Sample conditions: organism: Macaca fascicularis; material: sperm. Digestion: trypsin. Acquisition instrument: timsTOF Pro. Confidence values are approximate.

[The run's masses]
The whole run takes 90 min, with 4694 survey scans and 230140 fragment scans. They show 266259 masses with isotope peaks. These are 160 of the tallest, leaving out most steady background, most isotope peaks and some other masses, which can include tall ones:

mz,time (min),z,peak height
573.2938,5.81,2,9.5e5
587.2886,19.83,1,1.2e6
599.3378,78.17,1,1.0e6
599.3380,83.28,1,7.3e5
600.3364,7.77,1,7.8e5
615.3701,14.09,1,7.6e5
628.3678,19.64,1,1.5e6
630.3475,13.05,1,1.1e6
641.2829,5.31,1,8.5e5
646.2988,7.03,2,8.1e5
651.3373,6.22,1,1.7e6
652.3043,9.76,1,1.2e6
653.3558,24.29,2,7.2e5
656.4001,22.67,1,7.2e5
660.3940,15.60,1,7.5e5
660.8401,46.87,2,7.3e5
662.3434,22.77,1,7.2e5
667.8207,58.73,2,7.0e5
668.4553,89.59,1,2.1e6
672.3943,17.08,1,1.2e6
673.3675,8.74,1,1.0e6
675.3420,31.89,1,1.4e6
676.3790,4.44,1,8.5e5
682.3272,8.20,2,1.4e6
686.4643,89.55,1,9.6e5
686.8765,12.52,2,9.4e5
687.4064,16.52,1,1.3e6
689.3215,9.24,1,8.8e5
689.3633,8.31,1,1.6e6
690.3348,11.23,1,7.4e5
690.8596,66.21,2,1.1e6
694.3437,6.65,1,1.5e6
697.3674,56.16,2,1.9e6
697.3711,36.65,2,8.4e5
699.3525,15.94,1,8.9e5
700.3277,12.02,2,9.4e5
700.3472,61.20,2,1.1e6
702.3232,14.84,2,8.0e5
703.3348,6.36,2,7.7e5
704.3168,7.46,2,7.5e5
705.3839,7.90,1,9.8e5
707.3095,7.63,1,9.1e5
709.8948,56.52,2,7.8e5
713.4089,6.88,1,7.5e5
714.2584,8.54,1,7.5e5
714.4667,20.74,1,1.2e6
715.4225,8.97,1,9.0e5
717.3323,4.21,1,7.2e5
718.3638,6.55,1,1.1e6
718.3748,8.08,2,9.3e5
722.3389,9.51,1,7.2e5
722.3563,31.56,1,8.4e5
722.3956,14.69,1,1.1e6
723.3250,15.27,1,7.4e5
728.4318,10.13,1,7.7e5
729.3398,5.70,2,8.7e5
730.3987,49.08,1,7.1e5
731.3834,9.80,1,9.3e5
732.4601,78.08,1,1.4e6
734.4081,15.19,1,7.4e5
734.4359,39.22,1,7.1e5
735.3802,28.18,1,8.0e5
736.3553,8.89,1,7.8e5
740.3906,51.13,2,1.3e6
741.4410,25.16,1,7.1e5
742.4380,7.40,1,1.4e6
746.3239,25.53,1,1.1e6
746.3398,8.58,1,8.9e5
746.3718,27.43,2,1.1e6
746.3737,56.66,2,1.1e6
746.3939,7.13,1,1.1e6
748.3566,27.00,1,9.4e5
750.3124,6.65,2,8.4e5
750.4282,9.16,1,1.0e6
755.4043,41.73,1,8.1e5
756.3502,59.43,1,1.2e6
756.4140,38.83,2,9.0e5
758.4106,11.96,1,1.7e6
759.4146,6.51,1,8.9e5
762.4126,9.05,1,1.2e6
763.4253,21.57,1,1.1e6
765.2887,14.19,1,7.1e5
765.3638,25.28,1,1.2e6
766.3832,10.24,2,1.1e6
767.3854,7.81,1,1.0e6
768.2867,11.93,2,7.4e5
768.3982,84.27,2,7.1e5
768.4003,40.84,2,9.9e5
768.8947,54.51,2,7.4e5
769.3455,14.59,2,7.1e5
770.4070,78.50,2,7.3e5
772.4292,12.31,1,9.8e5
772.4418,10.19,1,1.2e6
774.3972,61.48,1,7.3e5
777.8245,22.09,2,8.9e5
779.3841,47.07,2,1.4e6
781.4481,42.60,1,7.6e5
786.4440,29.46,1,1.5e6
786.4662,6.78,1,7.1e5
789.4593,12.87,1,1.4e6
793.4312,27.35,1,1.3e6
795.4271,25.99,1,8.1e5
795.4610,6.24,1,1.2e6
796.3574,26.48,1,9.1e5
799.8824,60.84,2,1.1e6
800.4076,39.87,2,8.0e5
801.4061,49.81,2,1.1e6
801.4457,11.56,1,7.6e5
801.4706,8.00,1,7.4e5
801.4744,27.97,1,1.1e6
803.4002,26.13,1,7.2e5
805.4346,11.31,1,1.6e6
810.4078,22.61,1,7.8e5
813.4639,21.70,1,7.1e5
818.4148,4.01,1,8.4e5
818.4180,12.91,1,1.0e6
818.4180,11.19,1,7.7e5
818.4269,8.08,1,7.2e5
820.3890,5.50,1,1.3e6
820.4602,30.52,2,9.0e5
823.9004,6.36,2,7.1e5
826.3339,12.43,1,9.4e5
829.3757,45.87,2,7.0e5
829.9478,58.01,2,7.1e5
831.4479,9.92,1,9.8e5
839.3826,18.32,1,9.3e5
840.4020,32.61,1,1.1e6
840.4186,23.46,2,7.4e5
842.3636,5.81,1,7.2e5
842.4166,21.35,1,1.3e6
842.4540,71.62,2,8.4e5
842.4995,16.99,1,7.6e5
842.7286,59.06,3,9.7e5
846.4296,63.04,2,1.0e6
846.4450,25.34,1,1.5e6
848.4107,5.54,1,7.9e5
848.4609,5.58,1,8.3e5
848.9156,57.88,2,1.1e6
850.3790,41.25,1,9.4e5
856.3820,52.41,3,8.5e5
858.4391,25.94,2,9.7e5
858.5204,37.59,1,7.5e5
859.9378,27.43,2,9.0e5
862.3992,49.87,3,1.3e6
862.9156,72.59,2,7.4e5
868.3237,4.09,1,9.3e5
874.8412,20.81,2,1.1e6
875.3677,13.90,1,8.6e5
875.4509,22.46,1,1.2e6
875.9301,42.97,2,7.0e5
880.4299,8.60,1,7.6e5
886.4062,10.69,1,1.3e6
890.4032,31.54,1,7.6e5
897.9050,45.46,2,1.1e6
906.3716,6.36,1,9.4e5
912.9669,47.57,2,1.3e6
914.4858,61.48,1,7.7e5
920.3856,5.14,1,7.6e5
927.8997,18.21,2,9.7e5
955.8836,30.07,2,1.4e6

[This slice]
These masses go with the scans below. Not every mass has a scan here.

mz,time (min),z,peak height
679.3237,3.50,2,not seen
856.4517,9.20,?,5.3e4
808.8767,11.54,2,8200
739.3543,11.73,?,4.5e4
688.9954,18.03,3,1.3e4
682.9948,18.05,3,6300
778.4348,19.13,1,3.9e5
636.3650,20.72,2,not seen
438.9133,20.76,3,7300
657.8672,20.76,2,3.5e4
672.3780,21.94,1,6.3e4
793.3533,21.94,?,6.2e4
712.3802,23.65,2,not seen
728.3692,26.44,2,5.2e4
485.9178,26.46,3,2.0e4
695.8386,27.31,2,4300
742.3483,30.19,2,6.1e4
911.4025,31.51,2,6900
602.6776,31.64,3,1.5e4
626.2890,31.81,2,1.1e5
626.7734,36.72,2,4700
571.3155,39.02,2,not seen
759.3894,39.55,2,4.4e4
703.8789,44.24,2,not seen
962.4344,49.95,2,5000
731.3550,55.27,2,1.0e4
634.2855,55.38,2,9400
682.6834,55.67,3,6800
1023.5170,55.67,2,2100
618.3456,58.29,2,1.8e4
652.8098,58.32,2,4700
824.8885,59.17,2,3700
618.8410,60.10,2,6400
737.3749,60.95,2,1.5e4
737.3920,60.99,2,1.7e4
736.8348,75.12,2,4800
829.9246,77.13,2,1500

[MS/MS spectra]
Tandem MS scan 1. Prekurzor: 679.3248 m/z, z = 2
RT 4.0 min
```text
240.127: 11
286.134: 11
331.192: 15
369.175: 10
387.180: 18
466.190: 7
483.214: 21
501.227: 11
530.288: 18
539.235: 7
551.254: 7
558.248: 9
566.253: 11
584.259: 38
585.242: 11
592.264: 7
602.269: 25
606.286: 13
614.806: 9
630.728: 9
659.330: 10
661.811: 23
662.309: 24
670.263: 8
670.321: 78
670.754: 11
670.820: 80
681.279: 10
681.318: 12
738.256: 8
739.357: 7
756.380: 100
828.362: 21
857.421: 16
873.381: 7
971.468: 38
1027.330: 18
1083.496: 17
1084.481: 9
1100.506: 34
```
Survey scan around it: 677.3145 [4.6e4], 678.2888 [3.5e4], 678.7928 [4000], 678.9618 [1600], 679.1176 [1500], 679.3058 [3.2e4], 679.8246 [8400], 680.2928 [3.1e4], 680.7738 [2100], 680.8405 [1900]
What each peak is:
mz,ion
756.380,y7
670.820,prec-NH3++
670.321,prec-H2O++
971.468,y9
584.259,b5-H2O
1100.506,y10
602.269,b5
828.362,b7
483.214,b4-H2O
387.180,b3
530.288,y5
1083.496,b10
857.421,y8
606.286,y11-NH3++
681.318,b6-H2O
501.227,b4
585.242,b5-NH3
369.175,b3-H2O
659.330,y6
614.806,y11++
739.357,y7-NH3
Leading candidate: EKENTPEGPTQK [99%]

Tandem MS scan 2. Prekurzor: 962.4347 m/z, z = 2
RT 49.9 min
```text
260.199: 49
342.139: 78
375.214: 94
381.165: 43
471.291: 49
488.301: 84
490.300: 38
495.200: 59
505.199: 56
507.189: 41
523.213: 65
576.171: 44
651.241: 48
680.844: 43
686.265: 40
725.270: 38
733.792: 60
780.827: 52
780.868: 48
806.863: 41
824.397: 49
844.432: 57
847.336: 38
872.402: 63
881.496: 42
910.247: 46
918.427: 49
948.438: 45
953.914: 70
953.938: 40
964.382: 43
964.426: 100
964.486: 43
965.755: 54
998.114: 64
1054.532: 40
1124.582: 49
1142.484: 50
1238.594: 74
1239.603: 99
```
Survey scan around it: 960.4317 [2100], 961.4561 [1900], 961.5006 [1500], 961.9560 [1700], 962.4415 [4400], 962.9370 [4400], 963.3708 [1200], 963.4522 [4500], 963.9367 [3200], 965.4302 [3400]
What each peak is:
mz,ion
1239.603,y10 isotope
488.301,y4
1238.594,y10
523.213,b5
872.402,y15-NH3++
505.199,b5-H2O
260.199,y2
471.291,y4-NH3
1124.582,y9
881.496,y7
686.265,b6
953.938,prec-NH3++
Leading candidate: YNSGTYNN(deam)QYMVLDLK [15%] / YNSGTYN(deam)NQYMVLDLK [10%] / YNSGTYNNQ(deam)YMVLDLK [5%] / other [70%]
The peaks do not settle the modification site.

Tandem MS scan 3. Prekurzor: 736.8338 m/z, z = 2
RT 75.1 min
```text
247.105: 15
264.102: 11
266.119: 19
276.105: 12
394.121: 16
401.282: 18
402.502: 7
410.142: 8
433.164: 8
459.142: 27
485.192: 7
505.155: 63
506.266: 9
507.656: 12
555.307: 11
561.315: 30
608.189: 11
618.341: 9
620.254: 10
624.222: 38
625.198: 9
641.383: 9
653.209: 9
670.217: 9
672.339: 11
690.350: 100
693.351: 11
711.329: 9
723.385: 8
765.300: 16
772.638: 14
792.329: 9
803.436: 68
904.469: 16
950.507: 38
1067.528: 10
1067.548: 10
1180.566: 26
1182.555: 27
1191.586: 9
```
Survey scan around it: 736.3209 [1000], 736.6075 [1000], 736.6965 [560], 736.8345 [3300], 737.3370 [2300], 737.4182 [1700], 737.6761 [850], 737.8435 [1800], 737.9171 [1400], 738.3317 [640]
What each peak is:
mz,ion
690.350,y5
803.436,y6
505.155,b4-H2O
950.507,y7
561.315,y4
1180.566,y9
401.282,y3
765.300,b6-H2O
394.121,internal-YDD
672.339,y5-H2O
670.217,b5
Leading candidate: EYDDFIEC(cam)LLR [99%]

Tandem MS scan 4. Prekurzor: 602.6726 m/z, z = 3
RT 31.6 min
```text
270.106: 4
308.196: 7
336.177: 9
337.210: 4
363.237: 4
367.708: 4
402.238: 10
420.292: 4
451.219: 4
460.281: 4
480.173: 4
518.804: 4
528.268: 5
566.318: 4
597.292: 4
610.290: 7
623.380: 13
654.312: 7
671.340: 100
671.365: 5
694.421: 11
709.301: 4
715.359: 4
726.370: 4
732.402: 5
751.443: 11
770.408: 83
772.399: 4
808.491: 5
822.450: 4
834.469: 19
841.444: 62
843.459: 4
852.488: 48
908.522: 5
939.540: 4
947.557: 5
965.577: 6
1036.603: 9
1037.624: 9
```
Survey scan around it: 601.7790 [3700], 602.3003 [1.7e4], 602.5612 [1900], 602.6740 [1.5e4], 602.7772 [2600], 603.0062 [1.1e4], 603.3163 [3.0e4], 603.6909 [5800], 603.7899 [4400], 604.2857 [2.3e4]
What each peak is:
mz,ion
671.340,y7
770.408,y8
841.444,y9
852.488,b9
834.469,b9-H2O
623.380,b6
751.443,b8
694.421,b7
402.238,y4
336.177,y7++
1036.603,b11
308.196,b3-NH3
654.312,y7-NH3
965.577,b10
947.557,b10-H2O
732.402,y16-H2O++
420.292,b4-H2O
367.708,b8-NH3++
518.804,b11++
597.292,y6-NH3
270.106,internal-GT(-h2o)E
Leading candidate: KPVLGQAGTLAVGT(-h2o)EGGLR [25%] / KPVLGQAGTLAVGTE(-h2o)GGLR [15%] / other [60%]
The peaks do not settle the modification site.

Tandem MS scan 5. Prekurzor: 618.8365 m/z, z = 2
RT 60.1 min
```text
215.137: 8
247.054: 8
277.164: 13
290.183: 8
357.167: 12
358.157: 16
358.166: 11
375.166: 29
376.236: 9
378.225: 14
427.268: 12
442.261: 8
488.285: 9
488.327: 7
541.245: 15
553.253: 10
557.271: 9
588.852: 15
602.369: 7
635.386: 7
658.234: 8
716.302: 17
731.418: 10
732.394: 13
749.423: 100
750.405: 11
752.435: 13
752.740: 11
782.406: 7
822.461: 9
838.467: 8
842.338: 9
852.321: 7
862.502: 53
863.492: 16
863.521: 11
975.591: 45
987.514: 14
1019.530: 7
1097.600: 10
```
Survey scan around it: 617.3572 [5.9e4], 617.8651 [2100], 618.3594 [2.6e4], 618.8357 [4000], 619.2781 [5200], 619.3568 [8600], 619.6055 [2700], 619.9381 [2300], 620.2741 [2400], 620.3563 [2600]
What each peak is:
mz,ion
749.423,y6
862.502,y7
975.591,y8
375.166,b3
732.394,y6-NH3
731.418,y6-H2O
488.285,internal-LINF
215.137,internal-TL
442.261,internal-TLIN
635.386,y5
Leading candidate: C(cam)TLINFLVTR [99%]

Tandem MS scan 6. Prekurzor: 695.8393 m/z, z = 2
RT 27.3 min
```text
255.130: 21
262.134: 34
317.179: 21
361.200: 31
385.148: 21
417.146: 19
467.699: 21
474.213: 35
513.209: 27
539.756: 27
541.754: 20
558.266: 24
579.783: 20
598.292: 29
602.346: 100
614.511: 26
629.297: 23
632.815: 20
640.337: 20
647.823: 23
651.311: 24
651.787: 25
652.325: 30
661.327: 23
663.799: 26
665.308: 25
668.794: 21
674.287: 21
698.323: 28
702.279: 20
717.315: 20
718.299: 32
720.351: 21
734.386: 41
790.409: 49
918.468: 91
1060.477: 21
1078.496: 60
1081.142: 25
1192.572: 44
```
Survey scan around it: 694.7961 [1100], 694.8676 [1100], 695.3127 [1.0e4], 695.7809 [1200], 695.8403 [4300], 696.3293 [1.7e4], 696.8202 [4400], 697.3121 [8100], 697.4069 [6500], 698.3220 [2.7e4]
What each peak is:
mz,ion
602.346,y6
918.468,y10
1078.496,y11
790.409,y8
513.209,b5-NH3
539.756,y11++
651.311,y13-H2O++
1060.477,y11-H2O
Leading candidate: AQLC(cam)GAGMAAVVDK [85%] / other [15%]

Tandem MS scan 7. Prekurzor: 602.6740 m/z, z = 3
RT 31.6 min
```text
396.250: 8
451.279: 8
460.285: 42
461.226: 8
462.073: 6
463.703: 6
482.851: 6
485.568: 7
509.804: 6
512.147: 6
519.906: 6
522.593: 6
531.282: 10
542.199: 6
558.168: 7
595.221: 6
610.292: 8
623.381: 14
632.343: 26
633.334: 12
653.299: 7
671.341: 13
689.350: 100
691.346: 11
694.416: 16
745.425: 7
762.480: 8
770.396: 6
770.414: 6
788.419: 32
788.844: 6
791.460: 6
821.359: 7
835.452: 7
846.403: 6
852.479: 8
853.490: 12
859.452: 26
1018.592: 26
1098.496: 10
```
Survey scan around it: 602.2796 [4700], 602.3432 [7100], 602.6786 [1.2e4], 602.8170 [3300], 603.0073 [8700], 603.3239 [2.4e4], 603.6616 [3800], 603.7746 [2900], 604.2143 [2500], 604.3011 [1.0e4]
What each peak is:
mz,ion
689.350,y7
788.419,y8
1018.592,b11
859.452,y9
694.416,b7
623.381,b6
671.341,y7-H2O
531.282,y5
509.804,b11++
770.414,y8-H2O
Leading candidate: KPVLGQAGT(-h2o)LAVGTEGGLR [25%] / other [75%]

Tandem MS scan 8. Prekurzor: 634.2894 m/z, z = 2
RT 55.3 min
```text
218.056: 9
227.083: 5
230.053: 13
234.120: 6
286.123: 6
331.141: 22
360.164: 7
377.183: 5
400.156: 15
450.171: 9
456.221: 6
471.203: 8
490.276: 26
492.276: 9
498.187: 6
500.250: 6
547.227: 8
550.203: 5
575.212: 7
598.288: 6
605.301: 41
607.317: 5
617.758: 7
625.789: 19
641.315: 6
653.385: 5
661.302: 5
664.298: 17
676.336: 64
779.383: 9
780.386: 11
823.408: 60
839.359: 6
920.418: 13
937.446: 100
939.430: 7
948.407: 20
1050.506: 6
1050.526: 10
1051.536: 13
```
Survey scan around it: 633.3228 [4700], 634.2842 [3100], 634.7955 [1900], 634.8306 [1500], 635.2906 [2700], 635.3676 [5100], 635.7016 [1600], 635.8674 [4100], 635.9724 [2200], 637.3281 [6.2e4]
What each peak is:
mz,ion
937.446,y8
676.336,y6
823.408,y7
605.301,y5
490.276,y4
331.141,b3
625.789,prec-NH3++
1051.536,y9 isotope
920.418,y8-NH3
1050.526,y9
218.056,b2
360.164,y3-NH3
Leading candidate: C(cam)GLNFADLMAR [99%]

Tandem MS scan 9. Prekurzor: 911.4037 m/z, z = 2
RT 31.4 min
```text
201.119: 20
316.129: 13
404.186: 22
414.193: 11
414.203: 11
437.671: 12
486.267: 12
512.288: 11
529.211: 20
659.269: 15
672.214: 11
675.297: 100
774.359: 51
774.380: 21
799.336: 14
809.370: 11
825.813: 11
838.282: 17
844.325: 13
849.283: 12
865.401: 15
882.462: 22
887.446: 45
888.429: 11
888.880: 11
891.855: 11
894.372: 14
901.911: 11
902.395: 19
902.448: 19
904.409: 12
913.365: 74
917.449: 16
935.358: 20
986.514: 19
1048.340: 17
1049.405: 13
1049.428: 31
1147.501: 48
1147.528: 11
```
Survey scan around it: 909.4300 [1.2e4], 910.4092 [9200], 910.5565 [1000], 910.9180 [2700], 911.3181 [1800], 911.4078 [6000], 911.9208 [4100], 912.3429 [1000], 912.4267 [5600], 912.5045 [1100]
What each peak is:
mz,ion
675.297,y6
1147.501,b10
887.446,y8
404.186,y3
774.380,y7
935.358,b8
529.211,b5
986.514,y9
902.395,prec-H2O++
414.203,b4
672.214,b6-NH3
Leading candidate: ANEVDC(cam)M(ox)VLVGDVNDR [90%]

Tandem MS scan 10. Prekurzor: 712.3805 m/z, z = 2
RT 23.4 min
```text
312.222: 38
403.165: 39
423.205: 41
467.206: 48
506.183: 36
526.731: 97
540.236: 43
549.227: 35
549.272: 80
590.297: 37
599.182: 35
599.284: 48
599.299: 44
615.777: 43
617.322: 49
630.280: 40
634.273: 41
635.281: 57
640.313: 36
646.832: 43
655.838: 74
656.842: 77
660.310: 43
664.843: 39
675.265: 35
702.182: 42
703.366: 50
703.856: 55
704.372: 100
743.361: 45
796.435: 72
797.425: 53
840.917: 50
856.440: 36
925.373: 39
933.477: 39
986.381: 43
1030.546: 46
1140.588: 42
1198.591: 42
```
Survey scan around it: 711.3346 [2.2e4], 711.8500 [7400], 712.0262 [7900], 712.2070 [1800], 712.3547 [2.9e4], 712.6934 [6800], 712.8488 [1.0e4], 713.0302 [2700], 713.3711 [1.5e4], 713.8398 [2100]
What each peak is:
mz,ion
655.838,y11++
743.361,b6
599.299,y10++
646.832,y11-H2O++
1140.588,b10
933.477,y8
856.440,b7
Leading candidate: ILTYHDIGLNHK [99%]

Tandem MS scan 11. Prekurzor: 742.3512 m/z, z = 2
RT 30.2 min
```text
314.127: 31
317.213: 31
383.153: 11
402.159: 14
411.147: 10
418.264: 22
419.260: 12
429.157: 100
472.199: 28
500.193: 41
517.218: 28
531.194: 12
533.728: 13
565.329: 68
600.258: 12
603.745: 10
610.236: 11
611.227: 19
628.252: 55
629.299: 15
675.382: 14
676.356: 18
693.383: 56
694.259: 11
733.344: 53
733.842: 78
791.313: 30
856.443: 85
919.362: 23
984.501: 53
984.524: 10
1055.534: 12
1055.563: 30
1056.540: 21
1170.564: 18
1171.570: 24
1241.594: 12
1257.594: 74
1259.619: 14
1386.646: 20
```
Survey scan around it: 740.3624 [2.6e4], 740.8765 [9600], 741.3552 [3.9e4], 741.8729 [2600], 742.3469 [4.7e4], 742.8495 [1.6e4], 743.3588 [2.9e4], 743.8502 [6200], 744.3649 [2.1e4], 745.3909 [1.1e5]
What each peak is:
mz,ion
429.157,b4
856.443,y7
733.842,prec-NH3++
1257.594,y11
565.329,y5
693.383,y6
628.252,b6
733.344,prec-H2O++
500.193,b5
314.127,b3
317.213,y3
1055.563,y9
791.313,b7
472.199,a5
1171.570,y10 isotope
919.362,b8
418.264,y4
1386.646,y12
611.227,b6-NH3
676.356,y6-NH3
1170.564,y10
629.299,y11++
402.159,internal-SDAQ
675.382,y6-H2O
600.258,a6
610.236,b6-H2O
411.147,b4-H2O
984.524,y8
Leading candidate: PESDAQYQFTGIK [99%]

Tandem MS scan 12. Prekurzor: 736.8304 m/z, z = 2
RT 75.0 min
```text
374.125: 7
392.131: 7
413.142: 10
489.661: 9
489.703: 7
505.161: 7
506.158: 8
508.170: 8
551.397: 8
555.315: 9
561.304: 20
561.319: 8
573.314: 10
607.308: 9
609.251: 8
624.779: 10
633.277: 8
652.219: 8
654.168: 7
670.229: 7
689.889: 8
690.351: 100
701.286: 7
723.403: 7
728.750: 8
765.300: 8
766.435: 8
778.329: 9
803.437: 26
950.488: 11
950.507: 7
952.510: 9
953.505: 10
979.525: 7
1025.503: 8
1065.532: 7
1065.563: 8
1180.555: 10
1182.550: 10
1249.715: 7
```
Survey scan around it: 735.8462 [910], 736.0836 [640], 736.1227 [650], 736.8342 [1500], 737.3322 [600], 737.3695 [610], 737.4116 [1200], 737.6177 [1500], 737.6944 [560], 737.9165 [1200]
The same precursor as scan 3 and at about the same time. Shared peaks include scan 3's b5, y4, y5, y6, y7 and y9.
What each peak is:
mz,ion
690.351,y5
803.437,y6
1180.555,y9
561.319,y4
652.219,b5-H2O
765.300,b6-H2O
1065.532,y8
950.507,y7
670.229,b5
Leading candidate: EYDDFIEC(cam)LLR [99%]

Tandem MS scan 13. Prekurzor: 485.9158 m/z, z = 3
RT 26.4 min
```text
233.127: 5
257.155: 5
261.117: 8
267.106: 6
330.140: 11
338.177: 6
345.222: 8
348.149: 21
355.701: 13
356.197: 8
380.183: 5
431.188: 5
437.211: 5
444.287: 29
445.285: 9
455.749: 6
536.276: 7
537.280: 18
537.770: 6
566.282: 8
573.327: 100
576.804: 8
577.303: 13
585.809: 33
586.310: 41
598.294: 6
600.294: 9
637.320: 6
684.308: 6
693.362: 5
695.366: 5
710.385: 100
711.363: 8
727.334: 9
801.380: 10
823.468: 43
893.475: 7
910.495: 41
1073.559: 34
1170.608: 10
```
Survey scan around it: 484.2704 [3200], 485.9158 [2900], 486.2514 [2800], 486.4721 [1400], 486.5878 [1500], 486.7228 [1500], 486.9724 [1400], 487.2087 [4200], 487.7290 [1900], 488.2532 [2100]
What each peak is:
mz,ion
710.385,y6
573.327,y5
823.468,y7
910.495,y8
586.310,y10++ isotope
1073.559,y9
585.809,y10++
444.287,y4
348.149,internal-PYS
537.280,y9++
330.140,internal-PYS-H2O
1170.608,y10
727.334,internal-PYSLHE
576.804,y10-H2O++
345.222,y3
893.475,y8-NH3
338.177,internal-SLH
598.294,internal-PYSLH
267.106,internal-HE
455.749,y8++
693.362,y6-NH3
257.155,y2-NH3
437.211,internal-HEVA
Leading candidate: PSTPYSLHEVAVR [90%]

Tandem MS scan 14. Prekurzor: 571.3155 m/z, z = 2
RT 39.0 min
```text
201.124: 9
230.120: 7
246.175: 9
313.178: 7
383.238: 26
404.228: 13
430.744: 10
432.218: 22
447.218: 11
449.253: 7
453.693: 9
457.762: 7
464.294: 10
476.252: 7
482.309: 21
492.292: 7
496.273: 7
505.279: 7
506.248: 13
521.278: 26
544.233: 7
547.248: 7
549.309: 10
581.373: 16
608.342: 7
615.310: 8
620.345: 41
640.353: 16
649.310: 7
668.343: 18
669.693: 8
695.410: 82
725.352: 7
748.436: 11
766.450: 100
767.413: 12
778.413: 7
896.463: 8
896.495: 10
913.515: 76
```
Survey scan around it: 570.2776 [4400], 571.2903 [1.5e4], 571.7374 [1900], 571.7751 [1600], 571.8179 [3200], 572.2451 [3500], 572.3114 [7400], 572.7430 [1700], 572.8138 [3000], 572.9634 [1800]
What each peak is:
mz,ion
766.450,y7
695.410,y6
913.515,y8
383.238,y3
432.218,internal-FANV
482.309,y4
581.373,y5
447.218,b4
464.294,y4-H2O
896.495,y8-NH3
201.124,a2
246.175,y2
896.463,b8
544.233,b5-NH3
Leading candidate: DLFANVVHVK [99%]

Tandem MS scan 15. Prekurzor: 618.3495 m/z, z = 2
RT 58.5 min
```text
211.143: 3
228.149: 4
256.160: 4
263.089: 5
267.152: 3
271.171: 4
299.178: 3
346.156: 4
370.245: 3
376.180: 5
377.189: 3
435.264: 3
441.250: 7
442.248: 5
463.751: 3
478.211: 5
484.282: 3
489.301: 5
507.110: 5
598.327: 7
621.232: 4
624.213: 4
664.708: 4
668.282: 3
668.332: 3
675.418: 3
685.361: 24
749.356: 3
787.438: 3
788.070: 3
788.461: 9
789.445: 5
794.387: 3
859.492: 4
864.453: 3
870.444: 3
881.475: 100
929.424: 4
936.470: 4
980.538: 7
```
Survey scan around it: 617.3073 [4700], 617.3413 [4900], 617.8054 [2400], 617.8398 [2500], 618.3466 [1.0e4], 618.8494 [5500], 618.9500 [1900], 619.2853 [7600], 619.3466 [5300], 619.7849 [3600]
What each peak is:
mz,ion
881.475,y7
685.361,y5
598.327,y4
980.538,y8
441.250,y7++
271.171,y2-NH3
256.160,b3
668.332,y5-NH3
435.264,y3
864.453,y7-NH3
Leading candidate: VGVVPVSYFIR [90%]

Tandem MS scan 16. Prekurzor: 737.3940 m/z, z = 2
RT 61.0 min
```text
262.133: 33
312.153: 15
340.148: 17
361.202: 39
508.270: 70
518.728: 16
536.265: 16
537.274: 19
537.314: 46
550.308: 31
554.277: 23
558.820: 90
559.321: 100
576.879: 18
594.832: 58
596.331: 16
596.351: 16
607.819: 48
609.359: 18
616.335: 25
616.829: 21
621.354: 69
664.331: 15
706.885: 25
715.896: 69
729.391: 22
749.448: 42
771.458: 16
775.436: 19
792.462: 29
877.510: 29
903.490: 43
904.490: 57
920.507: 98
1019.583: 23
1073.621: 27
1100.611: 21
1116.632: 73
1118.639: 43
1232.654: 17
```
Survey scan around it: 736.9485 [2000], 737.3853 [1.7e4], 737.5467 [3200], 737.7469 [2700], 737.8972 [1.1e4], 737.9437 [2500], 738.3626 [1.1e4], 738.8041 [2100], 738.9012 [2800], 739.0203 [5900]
What each peak is:
mz,ion
559.321,y9++ isotope
920.507,y7
558.820,y9++
1116.632,y9
508.270,y4
621.354,y5
607.819,y10-NH3++
903.490,y7-NH3
361.202,y3
262.133,y2
550.308,y9-NH3++
792.462,y6
616.335,y10++
554.277,b5
1019.583,y8
775.436,y6-NH3
340.148,b3-H2O
536.265,b5-H2O
664.331,b6-H2O
312.153,internal-DPV
Leading candidate: ELDPVQK(carb)LFVDK [90%]

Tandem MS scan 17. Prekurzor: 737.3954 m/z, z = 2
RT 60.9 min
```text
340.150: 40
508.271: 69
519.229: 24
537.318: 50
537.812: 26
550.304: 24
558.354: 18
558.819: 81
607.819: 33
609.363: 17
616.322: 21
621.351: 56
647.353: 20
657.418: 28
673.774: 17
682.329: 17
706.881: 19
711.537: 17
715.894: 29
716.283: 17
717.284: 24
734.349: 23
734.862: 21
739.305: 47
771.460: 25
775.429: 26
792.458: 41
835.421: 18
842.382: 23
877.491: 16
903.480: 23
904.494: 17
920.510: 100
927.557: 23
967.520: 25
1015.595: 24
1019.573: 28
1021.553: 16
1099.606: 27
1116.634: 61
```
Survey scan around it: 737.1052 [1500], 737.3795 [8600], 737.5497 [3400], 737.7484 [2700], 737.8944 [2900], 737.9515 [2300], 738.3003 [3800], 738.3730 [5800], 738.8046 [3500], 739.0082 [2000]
The same precursor as scan 16 and at about the same time. Recurring here: scan 16's y4, y5, y6, y7, y8, y9, y9++ and y10++.
What each peak is:
mz,ion
920.510,y7
558.819,y9++
508.271,y4
1116.634,y9
621.351,y5
792.458,y6
340.150,b3-H2O
607.819,y10-NH3++
1019.573,y8
1099.606,y9-NH3
775.429,y6-NH3
550.304,y9-NH3++
903.480,y7-NH3
616.322,y10++
835.421,b7-H2O
609.363,internal-PVQK(carb)L
682.329,b6
Leading candidate: ELDPVQK(carb)LFVDK [90%]

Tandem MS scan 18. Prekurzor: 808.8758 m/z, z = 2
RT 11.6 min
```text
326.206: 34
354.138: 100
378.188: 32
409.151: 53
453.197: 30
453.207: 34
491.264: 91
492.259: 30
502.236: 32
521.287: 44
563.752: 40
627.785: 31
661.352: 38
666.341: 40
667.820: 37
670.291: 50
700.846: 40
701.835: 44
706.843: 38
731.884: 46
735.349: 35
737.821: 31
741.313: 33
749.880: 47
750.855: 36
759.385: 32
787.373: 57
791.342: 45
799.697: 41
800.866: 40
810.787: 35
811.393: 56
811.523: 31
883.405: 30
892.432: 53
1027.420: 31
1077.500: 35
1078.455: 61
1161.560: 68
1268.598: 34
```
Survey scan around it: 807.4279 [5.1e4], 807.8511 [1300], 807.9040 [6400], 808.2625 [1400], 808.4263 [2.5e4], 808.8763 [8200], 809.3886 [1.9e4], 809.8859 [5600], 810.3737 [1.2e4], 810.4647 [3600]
What each peak is:
mz,ion
354.138,b3
491.264,y4
563.752,b11++
700.846,y13++
453.207,b4
378.188,y3
1027.420,b10
Leading candidate: SEHVSEGETAVLAC(cam)K [45%] / other [55%]

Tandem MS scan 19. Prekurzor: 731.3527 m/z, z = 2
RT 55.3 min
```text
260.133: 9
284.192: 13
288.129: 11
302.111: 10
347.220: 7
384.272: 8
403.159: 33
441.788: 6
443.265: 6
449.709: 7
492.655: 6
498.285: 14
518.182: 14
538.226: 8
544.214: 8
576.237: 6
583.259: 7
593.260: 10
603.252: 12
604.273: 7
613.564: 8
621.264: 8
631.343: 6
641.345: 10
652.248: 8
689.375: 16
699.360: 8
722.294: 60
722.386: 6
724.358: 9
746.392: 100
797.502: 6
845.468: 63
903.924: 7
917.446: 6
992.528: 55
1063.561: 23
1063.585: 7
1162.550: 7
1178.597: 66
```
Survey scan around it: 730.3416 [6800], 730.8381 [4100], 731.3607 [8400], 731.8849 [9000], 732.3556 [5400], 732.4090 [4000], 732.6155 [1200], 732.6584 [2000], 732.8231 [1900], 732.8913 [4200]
What each peak is:
mz,ion
722.294,y7
498.285,b5
284.192,b3
699.360,prec-CH4SO++
Leading candidate: AVLVDLEPGTM(ox)DSV [60%] / other [40%]

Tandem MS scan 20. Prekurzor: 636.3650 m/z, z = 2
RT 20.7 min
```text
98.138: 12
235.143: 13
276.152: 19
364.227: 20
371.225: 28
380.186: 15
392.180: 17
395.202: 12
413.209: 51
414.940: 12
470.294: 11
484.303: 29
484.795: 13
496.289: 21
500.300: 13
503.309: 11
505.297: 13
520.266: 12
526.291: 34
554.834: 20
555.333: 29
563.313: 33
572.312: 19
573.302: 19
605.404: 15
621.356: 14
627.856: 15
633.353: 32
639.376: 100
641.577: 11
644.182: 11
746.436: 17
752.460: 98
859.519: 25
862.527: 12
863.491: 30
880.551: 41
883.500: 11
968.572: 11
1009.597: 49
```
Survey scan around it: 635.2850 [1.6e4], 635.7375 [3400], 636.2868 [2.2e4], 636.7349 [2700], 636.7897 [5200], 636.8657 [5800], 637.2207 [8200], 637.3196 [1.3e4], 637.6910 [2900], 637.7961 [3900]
What each peak is:
mz,ion
639.376,y5
752.460,y6
413.209,y3
1009.597,y8
880.551,y7
526.291,y4
563.313,b9++
633.353,b5
371.225,internal-EKI
859.519,b7
554.834,y9++
364.227,internal-IIH
276.152,y2
746.436,b6
392.180,b3
627.856,prec-NH3++
380.186,internal-IHE
235.143,a2
505.297,y8++
395.202,y3-H2O
520.266,b4
470.294,internal-VEKI
Leading candidate: YVEKIIIHEK [99%]

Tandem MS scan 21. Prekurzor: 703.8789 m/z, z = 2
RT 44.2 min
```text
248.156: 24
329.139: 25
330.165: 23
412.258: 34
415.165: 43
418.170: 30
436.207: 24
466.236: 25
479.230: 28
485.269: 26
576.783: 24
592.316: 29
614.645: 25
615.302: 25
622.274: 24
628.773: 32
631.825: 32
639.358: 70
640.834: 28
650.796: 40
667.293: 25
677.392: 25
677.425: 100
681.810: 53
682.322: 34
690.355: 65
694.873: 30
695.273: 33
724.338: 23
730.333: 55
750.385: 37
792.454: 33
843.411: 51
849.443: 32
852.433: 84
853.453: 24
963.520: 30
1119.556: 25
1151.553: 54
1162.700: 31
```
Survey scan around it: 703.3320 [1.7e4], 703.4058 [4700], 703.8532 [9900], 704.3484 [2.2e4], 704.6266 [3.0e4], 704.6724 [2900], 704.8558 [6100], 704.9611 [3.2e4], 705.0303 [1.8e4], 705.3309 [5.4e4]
What each peak is:
mz,ion
677.425,y5
639.358,y10++
730.333,b6
843.411,b7
792.454,y6
694.873,prec-H2O++
1119.556,b9
615.302,b5
330.165,internal-DLT
Leading candidate: ERDLTDIYLLR [75%] / other [25%]

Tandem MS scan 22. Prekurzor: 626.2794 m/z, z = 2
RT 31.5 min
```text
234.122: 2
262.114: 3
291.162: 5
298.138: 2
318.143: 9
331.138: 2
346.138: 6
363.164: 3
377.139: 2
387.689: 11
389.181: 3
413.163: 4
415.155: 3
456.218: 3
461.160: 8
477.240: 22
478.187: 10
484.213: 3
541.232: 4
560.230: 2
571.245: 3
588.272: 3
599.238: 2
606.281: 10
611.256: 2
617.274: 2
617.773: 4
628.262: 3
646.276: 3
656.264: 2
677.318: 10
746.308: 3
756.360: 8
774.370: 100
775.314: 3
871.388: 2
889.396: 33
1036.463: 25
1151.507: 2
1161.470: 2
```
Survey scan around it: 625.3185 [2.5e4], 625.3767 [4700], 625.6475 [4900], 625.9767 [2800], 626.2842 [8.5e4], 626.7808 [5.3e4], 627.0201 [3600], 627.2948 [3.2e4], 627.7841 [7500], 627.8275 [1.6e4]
What each peak is:
mz,ion
774.370,y7
889.396,y8
1036.463,y9
477.240,y4
387.689,y7++
606.281,y5
677.318,y6
478.187,b4
461.160,b4-NH3
756.360,y7-H2O
346.138,b3-NH3
291.162,y3
413.163,internal-DPAE
541.232,internal-PAEWG
628.262,b6-H2O
484.213,internal-PAEW
363.164,b3
588.272,y5-H2O
646.276,b6
262.114,internal-NF
775.314,b7
871.388,y8-H2O
234.122,internal-NF-CO
377.139,internal-NFD
298.138,internal-PAE
617.274,prec-H2O++
331.138,internal-WGS
Leading candidate: TNFDPAEWGSK [99%]

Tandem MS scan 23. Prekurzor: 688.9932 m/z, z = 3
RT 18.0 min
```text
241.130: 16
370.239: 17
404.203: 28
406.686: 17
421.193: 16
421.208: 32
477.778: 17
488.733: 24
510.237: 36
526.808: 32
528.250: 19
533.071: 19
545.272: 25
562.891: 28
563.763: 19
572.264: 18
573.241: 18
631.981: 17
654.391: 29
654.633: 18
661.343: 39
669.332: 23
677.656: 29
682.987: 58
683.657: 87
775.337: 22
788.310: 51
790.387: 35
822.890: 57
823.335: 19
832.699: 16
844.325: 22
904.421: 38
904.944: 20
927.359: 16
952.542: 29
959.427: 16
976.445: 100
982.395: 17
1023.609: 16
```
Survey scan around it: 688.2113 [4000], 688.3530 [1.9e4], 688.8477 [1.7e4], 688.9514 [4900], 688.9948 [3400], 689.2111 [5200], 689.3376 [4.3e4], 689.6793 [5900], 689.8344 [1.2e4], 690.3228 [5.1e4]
What each peak is:
mz,ion
976.445,b8
682.987,prec-H2O+++
822.890,y16++
661.343,y7
904.421,y17++
790.387,y8
421.208,b3
404.203,y4
545.272,b9++
488.733,b8++
669.332,internal-PSHSFI
406.686,b7-NH3++
959.427,b8-NH3
Leading candidate: EKYPSHSFIGEESVAAGEK [90%]

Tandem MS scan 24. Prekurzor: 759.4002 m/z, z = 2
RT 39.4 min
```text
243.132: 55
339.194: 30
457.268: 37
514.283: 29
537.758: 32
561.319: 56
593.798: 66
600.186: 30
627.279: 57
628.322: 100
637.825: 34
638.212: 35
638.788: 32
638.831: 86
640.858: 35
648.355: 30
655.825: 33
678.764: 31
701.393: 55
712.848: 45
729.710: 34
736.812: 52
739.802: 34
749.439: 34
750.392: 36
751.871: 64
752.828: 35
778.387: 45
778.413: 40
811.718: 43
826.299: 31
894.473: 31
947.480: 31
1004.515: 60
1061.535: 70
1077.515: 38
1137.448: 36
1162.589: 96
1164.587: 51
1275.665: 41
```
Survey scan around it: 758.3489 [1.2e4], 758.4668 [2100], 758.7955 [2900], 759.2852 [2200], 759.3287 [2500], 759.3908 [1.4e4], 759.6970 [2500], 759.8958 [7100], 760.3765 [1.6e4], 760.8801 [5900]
What each peak is:
mz,ion
628.322,b7
1162.589,y12
1061.535,y11
1004.515,y10
561.319,y5
243.132,b2
1275.665,y13
457.268,b4
750.392,prec-H2O++
947.480,y9
648.355,y6
514.283,b5
Leading candidate: LEITGGGIESSVEVK [99%]

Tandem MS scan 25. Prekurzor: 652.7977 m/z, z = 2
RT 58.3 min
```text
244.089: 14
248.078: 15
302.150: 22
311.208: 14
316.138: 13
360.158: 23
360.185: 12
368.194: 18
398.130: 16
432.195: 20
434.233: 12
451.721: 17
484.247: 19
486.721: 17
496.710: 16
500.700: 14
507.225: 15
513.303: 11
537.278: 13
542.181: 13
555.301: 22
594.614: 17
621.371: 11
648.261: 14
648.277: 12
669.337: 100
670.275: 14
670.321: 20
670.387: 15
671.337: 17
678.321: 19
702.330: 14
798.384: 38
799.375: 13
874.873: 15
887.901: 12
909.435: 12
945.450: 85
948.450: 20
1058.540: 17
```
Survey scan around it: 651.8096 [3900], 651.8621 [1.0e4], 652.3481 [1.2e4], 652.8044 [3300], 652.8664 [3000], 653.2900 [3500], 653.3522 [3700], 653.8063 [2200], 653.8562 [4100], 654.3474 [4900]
What each peak is:
mz,ion
669.337,y6
945.450,y8
798.384,y7
360.158,b3
302.150,y2
555.301,y4
507.225,b4
244.089,internal-EGG
Leading candidate: EMVFEGGPRPW [99%]

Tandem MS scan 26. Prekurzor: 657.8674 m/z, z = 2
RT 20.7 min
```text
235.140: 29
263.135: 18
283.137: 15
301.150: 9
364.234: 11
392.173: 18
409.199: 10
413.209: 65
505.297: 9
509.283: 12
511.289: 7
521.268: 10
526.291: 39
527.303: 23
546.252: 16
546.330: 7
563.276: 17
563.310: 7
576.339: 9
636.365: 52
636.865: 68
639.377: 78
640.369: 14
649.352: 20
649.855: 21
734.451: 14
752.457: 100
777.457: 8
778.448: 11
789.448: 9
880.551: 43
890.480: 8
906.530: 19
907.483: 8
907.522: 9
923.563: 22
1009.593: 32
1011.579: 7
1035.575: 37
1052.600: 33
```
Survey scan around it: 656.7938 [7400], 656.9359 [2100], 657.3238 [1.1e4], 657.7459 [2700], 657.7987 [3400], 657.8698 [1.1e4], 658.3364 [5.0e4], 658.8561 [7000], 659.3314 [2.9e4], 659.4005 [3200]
Against scan 20, the neutral mass is about 43.00 Da heavier. Recurring here: scan 20's b3, y3, y4, y5 and y6. Shifted by that mass, divided by the ion's charge: that scan's b4 to 563.276, b6 to 789.448, y7 to 923.563, y8 to 1052.600, y9++ to 576.339.
What each peak is:
mz,ion
752.457,y6
639.377,y5
413.209,y3
526.291,y4
1035.575,y8-NH3
1052.600,y8
235.140,a2
923.563,y7
649.855,prec-NH3++ isotope
649.352,prec-NH3++
906.530,y7-NH3
263.135,b2
392.173,b3
563.276,b4
546.252,b4-NH3
283.137,internal-EK(carb)-H2O
734.451,y6-H2O
576.339,y9++
789.448,b6
301.150,internal-EK(carb)
511.289,b8-H2O++
Leading candidate: YVEK(carb)IIIHEK [90%]

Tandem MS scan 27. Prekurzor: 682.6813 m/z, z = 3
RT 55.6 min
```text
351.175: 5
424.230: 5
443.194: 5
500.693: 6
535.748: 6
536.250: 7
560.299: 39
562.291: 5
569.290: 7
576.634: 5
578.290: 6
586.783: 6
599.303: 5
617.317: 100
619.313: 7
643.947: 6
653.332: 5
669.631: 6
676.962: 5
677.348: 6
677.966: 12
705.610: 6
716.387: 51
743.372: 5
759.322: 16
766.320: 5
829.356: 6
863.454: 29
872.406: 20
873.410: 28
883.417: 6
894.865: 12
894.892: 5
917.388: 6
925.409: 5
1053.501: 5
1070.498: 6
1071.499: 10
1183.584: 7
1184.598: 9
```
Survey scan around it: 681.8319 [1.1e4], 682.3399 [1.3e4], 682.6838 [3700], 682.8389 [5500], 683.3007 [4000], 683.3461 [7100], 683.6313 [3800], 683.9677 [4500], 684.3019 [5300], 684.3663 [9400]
What each peak is:
mz,ion
617.317,y7
716.387,y8
560.299,y6
863.454,y9
872.406,b7
759.322,b6
536.250,b9++ isotope
1183.584,b10
1070.498,b9
535.748,b9++
599.303,y7-H2O
Leading candidate: TYLDHEIPTLFVGPTGTGK [90%]

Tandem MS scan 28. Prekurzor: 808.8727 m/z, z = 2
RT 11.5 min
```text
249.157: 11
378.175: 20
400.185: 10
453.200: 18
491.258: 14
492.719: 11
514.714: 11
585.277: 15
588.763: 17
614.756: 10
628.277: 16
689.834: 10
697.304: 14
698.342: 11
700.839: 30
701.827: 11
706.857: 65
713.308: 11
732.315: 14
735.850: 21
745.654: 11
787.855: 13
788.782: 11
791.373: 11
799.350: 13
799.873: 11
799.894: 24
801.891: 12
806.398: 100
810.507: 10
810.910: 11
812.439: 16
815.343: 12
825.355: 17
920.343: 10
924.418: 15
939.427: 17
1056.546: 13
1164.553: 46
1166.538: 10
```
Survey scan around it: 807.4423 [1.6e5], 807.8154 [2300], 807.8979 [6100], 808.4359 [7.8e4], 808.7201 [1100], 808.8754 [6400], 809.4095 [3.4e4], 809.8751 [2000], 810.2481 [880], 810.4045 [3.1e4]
What each peak is:
mz,ion
1164.553,y11
700.839,y13++
378.175,y3
453.200,b4
491.258,y4
799.873,prec-H2O++
Leading candidate: SEHVSEGETAVLAC(cam)K [60%] / other [40%]

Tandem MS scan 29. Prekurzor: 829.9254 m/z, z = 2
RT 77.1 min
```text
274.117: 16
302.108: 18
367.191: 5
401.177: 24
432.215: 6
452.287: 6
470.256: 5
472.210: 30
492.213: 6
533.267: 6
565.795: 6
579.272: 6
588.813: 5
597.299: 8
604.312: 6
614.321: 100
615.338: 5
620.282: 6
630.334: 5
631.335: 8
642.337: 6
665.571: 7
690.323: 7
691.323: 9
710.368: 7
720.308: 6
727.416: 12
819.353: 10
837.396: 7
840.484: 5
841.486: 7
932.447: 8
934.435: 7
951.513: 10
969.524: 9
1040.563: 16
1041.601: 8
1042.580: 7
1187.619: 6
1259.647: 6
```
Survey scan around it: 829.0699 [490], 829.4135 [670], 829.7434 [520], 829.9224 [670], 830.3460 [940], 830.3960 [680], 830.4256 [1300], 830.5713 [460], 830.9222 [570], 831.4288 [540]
What each peak is:
mz,ion
614.321,y5
472.210,b4
401.177,b3
302.108,b2
274.117,a2
1040.563,y9
727.416,y6
819.353,b7
951.513,y8-H2O
969.524,y8
597.299,y5-NH3
932.447,b8
710.368,y6-NH3
690.323,b6
1187.619,y10
840.484,y7
Leading candidate: DWVAFAEIIPQNQK [99%]

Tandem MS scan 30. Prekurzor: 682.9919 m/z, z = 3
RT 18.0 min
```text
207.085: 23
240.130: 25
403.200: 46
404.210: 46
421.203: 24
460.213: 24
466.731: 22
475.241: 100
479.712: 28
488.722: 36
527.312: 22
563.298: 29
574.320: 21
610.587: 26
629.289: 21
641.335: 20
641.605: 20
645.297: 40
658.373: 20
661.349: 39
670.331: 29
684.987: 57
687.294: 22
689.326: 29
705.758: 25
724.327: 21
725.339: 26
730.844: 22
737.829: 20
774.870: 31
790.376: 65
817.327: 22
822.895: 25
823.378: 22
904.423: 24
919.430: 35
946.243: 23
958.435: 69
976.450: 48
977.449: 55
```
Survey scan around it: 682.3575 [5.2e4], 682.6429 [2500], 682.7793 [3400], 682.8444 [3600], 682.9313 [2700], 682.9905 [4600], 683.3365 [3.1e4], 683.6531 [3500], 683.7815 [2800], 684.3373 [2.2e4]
Relative to scan 23, the neutral mass is about 18.00 Da lighter. Recurring here: that scan's y4, y7, y8, y16++ and y17++. Moved by the same mass: scan 23's b3 to 403.200, b8 to 958.435.
What each peak is:
mz,ion
475.241,y5
958.435,b8
790.376,y8
977.449,y10 isotope
976.450,y10
404.210,y4
403.200,b3
661.349,y7
488.722,y10++
919.430,y9
479.712,b8++
240.130,b2
822.895,y16++
460.213,y9++
904.423,y17++
730.844,y14++
574.320,y6
629.289,b11++
724.327,b6
Leading candidate: (pyro)-EKYPSHSFIGEESVAAGEK [65%] / other [35%]

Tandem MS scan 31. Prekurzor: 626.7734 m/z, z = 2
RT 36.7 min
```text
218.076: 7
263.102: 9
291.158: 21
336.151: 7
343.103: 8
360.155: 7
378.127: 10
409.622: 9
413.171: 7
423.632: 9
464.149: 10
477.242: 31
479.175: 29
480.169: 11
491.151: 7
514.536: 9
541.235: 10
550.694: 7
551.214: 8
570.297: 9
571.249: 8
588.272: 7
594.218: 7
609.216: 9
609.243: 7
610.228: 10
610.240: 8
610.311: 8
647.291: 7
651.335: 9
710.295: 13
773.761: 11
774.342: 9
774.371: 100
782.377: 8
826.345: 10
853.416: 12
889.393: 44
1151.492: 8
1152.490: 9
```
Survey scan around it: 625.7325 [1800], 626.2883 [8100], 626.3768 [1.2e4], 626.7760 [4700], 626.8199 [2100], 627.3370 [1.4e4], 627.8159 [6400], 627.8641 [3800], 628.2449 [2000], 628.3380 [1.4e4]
Compared with scan 22, this peptide measures about 0.99 Da heavier. The peaks in common include scan 22's y4, y7 and y8. Shifted by that mass: scan 22's b4 to 479.175.
What each peak is:
mz,ion
774.371,y7
889.393,y8
477.242,y4
479.175,b4
378.127,internal-N(deam)FD
541.235,internal-PAEWG
1152.490,y10 isotope
263.102,internal-N(deam)F
1151.492,y10
336.151,a3
360.155,internal-FDP
588.272,y5-H2O
Leading candidate: TN(deam)FDPAEWGSK [80%] / other [20%]

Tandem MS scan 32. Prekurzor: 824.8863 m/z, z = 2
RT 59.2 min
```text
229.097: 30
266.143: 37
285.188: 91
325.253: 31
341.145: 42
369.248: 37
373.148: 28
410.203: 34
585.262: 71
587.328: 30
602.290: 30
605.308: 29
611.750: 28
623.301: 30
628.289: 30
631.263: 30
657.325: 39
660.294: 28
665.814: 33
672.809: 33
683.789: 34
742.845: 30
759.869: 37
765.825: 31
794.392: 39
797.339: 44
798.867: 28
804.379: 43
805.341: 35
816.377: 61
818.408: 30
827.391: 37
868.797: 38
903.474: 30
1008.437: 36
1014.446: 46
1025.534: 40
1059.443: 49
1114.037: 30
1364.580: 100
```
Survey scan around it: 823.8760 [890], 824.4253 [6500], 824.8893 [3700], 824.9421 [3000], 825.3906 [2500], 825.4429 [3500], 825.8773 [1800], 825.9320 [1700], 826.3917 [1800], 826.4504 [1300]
What each peak is: no ion series assigned
Leading candidate: unidentified

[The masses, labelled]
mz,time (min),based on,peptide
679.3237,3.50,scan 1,EKENTPEGPTQK
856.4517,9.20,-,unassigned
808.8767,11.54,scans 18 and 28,SEHVSEGETAVLAC(cam)K (uncertain)
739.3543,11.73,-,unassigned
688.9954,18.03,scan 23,EKYPSHSFIGEESVAAGEK
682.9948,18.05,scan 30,(pyro)-EKYPSHSFIGEESVAAGEK (uncertain)
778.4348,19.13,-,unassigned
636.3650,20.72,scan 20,YVEKIIIHEK
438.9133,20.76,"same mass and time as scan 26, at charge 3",YVEK(carb)IIIHEK
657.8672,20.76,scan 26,YVEK(carb)IIIHEK
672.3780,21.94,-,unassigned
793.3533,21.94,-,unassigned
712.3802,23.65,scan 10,ILTYHDIGLNHK
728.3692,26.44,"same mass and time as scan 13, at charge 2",PSTPYSLHEVAVR
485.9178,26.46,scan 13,PSTPYSLHEVAVR
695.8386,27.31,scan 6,AQLC(cam)GAGMAAVVDK
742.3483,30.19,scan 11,PESDAQYQFTGIK
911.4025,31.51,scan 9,ANEVDC(cam)M(ox)VLVGDVNDR
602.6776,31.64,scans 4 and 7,KPVLGQAGT(-h2o)LAVGTEGGLR (only a guess)
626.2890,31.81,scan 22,TNFDPAEWGSK
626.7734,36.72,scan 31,TN(deam)FDPAEWGSK (uncertain)
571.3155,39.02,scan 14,DLFANVVHVK
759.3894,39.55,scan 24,LEITGGGIESSVEVK
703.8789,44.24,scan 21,ERDLTDIYLLR (uncertain)
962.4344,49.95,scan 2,YNSGTYNN(deam)QYMVLDLK (only a guess)
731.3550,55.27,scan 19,AVLVDLEPGTM(ox)DSV (uncertain)
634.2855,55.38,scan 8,C(cam)GLNFADLMAR
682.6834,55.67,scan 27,TYLDHEIPTLFVGPTGTGK
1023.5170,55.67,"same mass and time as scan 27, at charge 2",TYLDHEIPTLFVGPTGTGK
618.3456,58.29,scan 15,VGVVPVSYFIR
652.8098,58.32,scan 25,EMVFEGGPRPW
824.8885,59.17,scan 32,unassigned
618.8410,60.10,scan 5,C(cam)TLINFLVTR
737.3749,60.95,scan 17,ELDPVQK(carb)LFVDK
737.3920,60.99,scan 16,ELDPVQK(carb)LFVDK
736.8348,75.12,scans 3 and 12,EYDDFIEC(cam)LLR
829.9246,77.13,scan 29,DWVAFAEIIPQNQK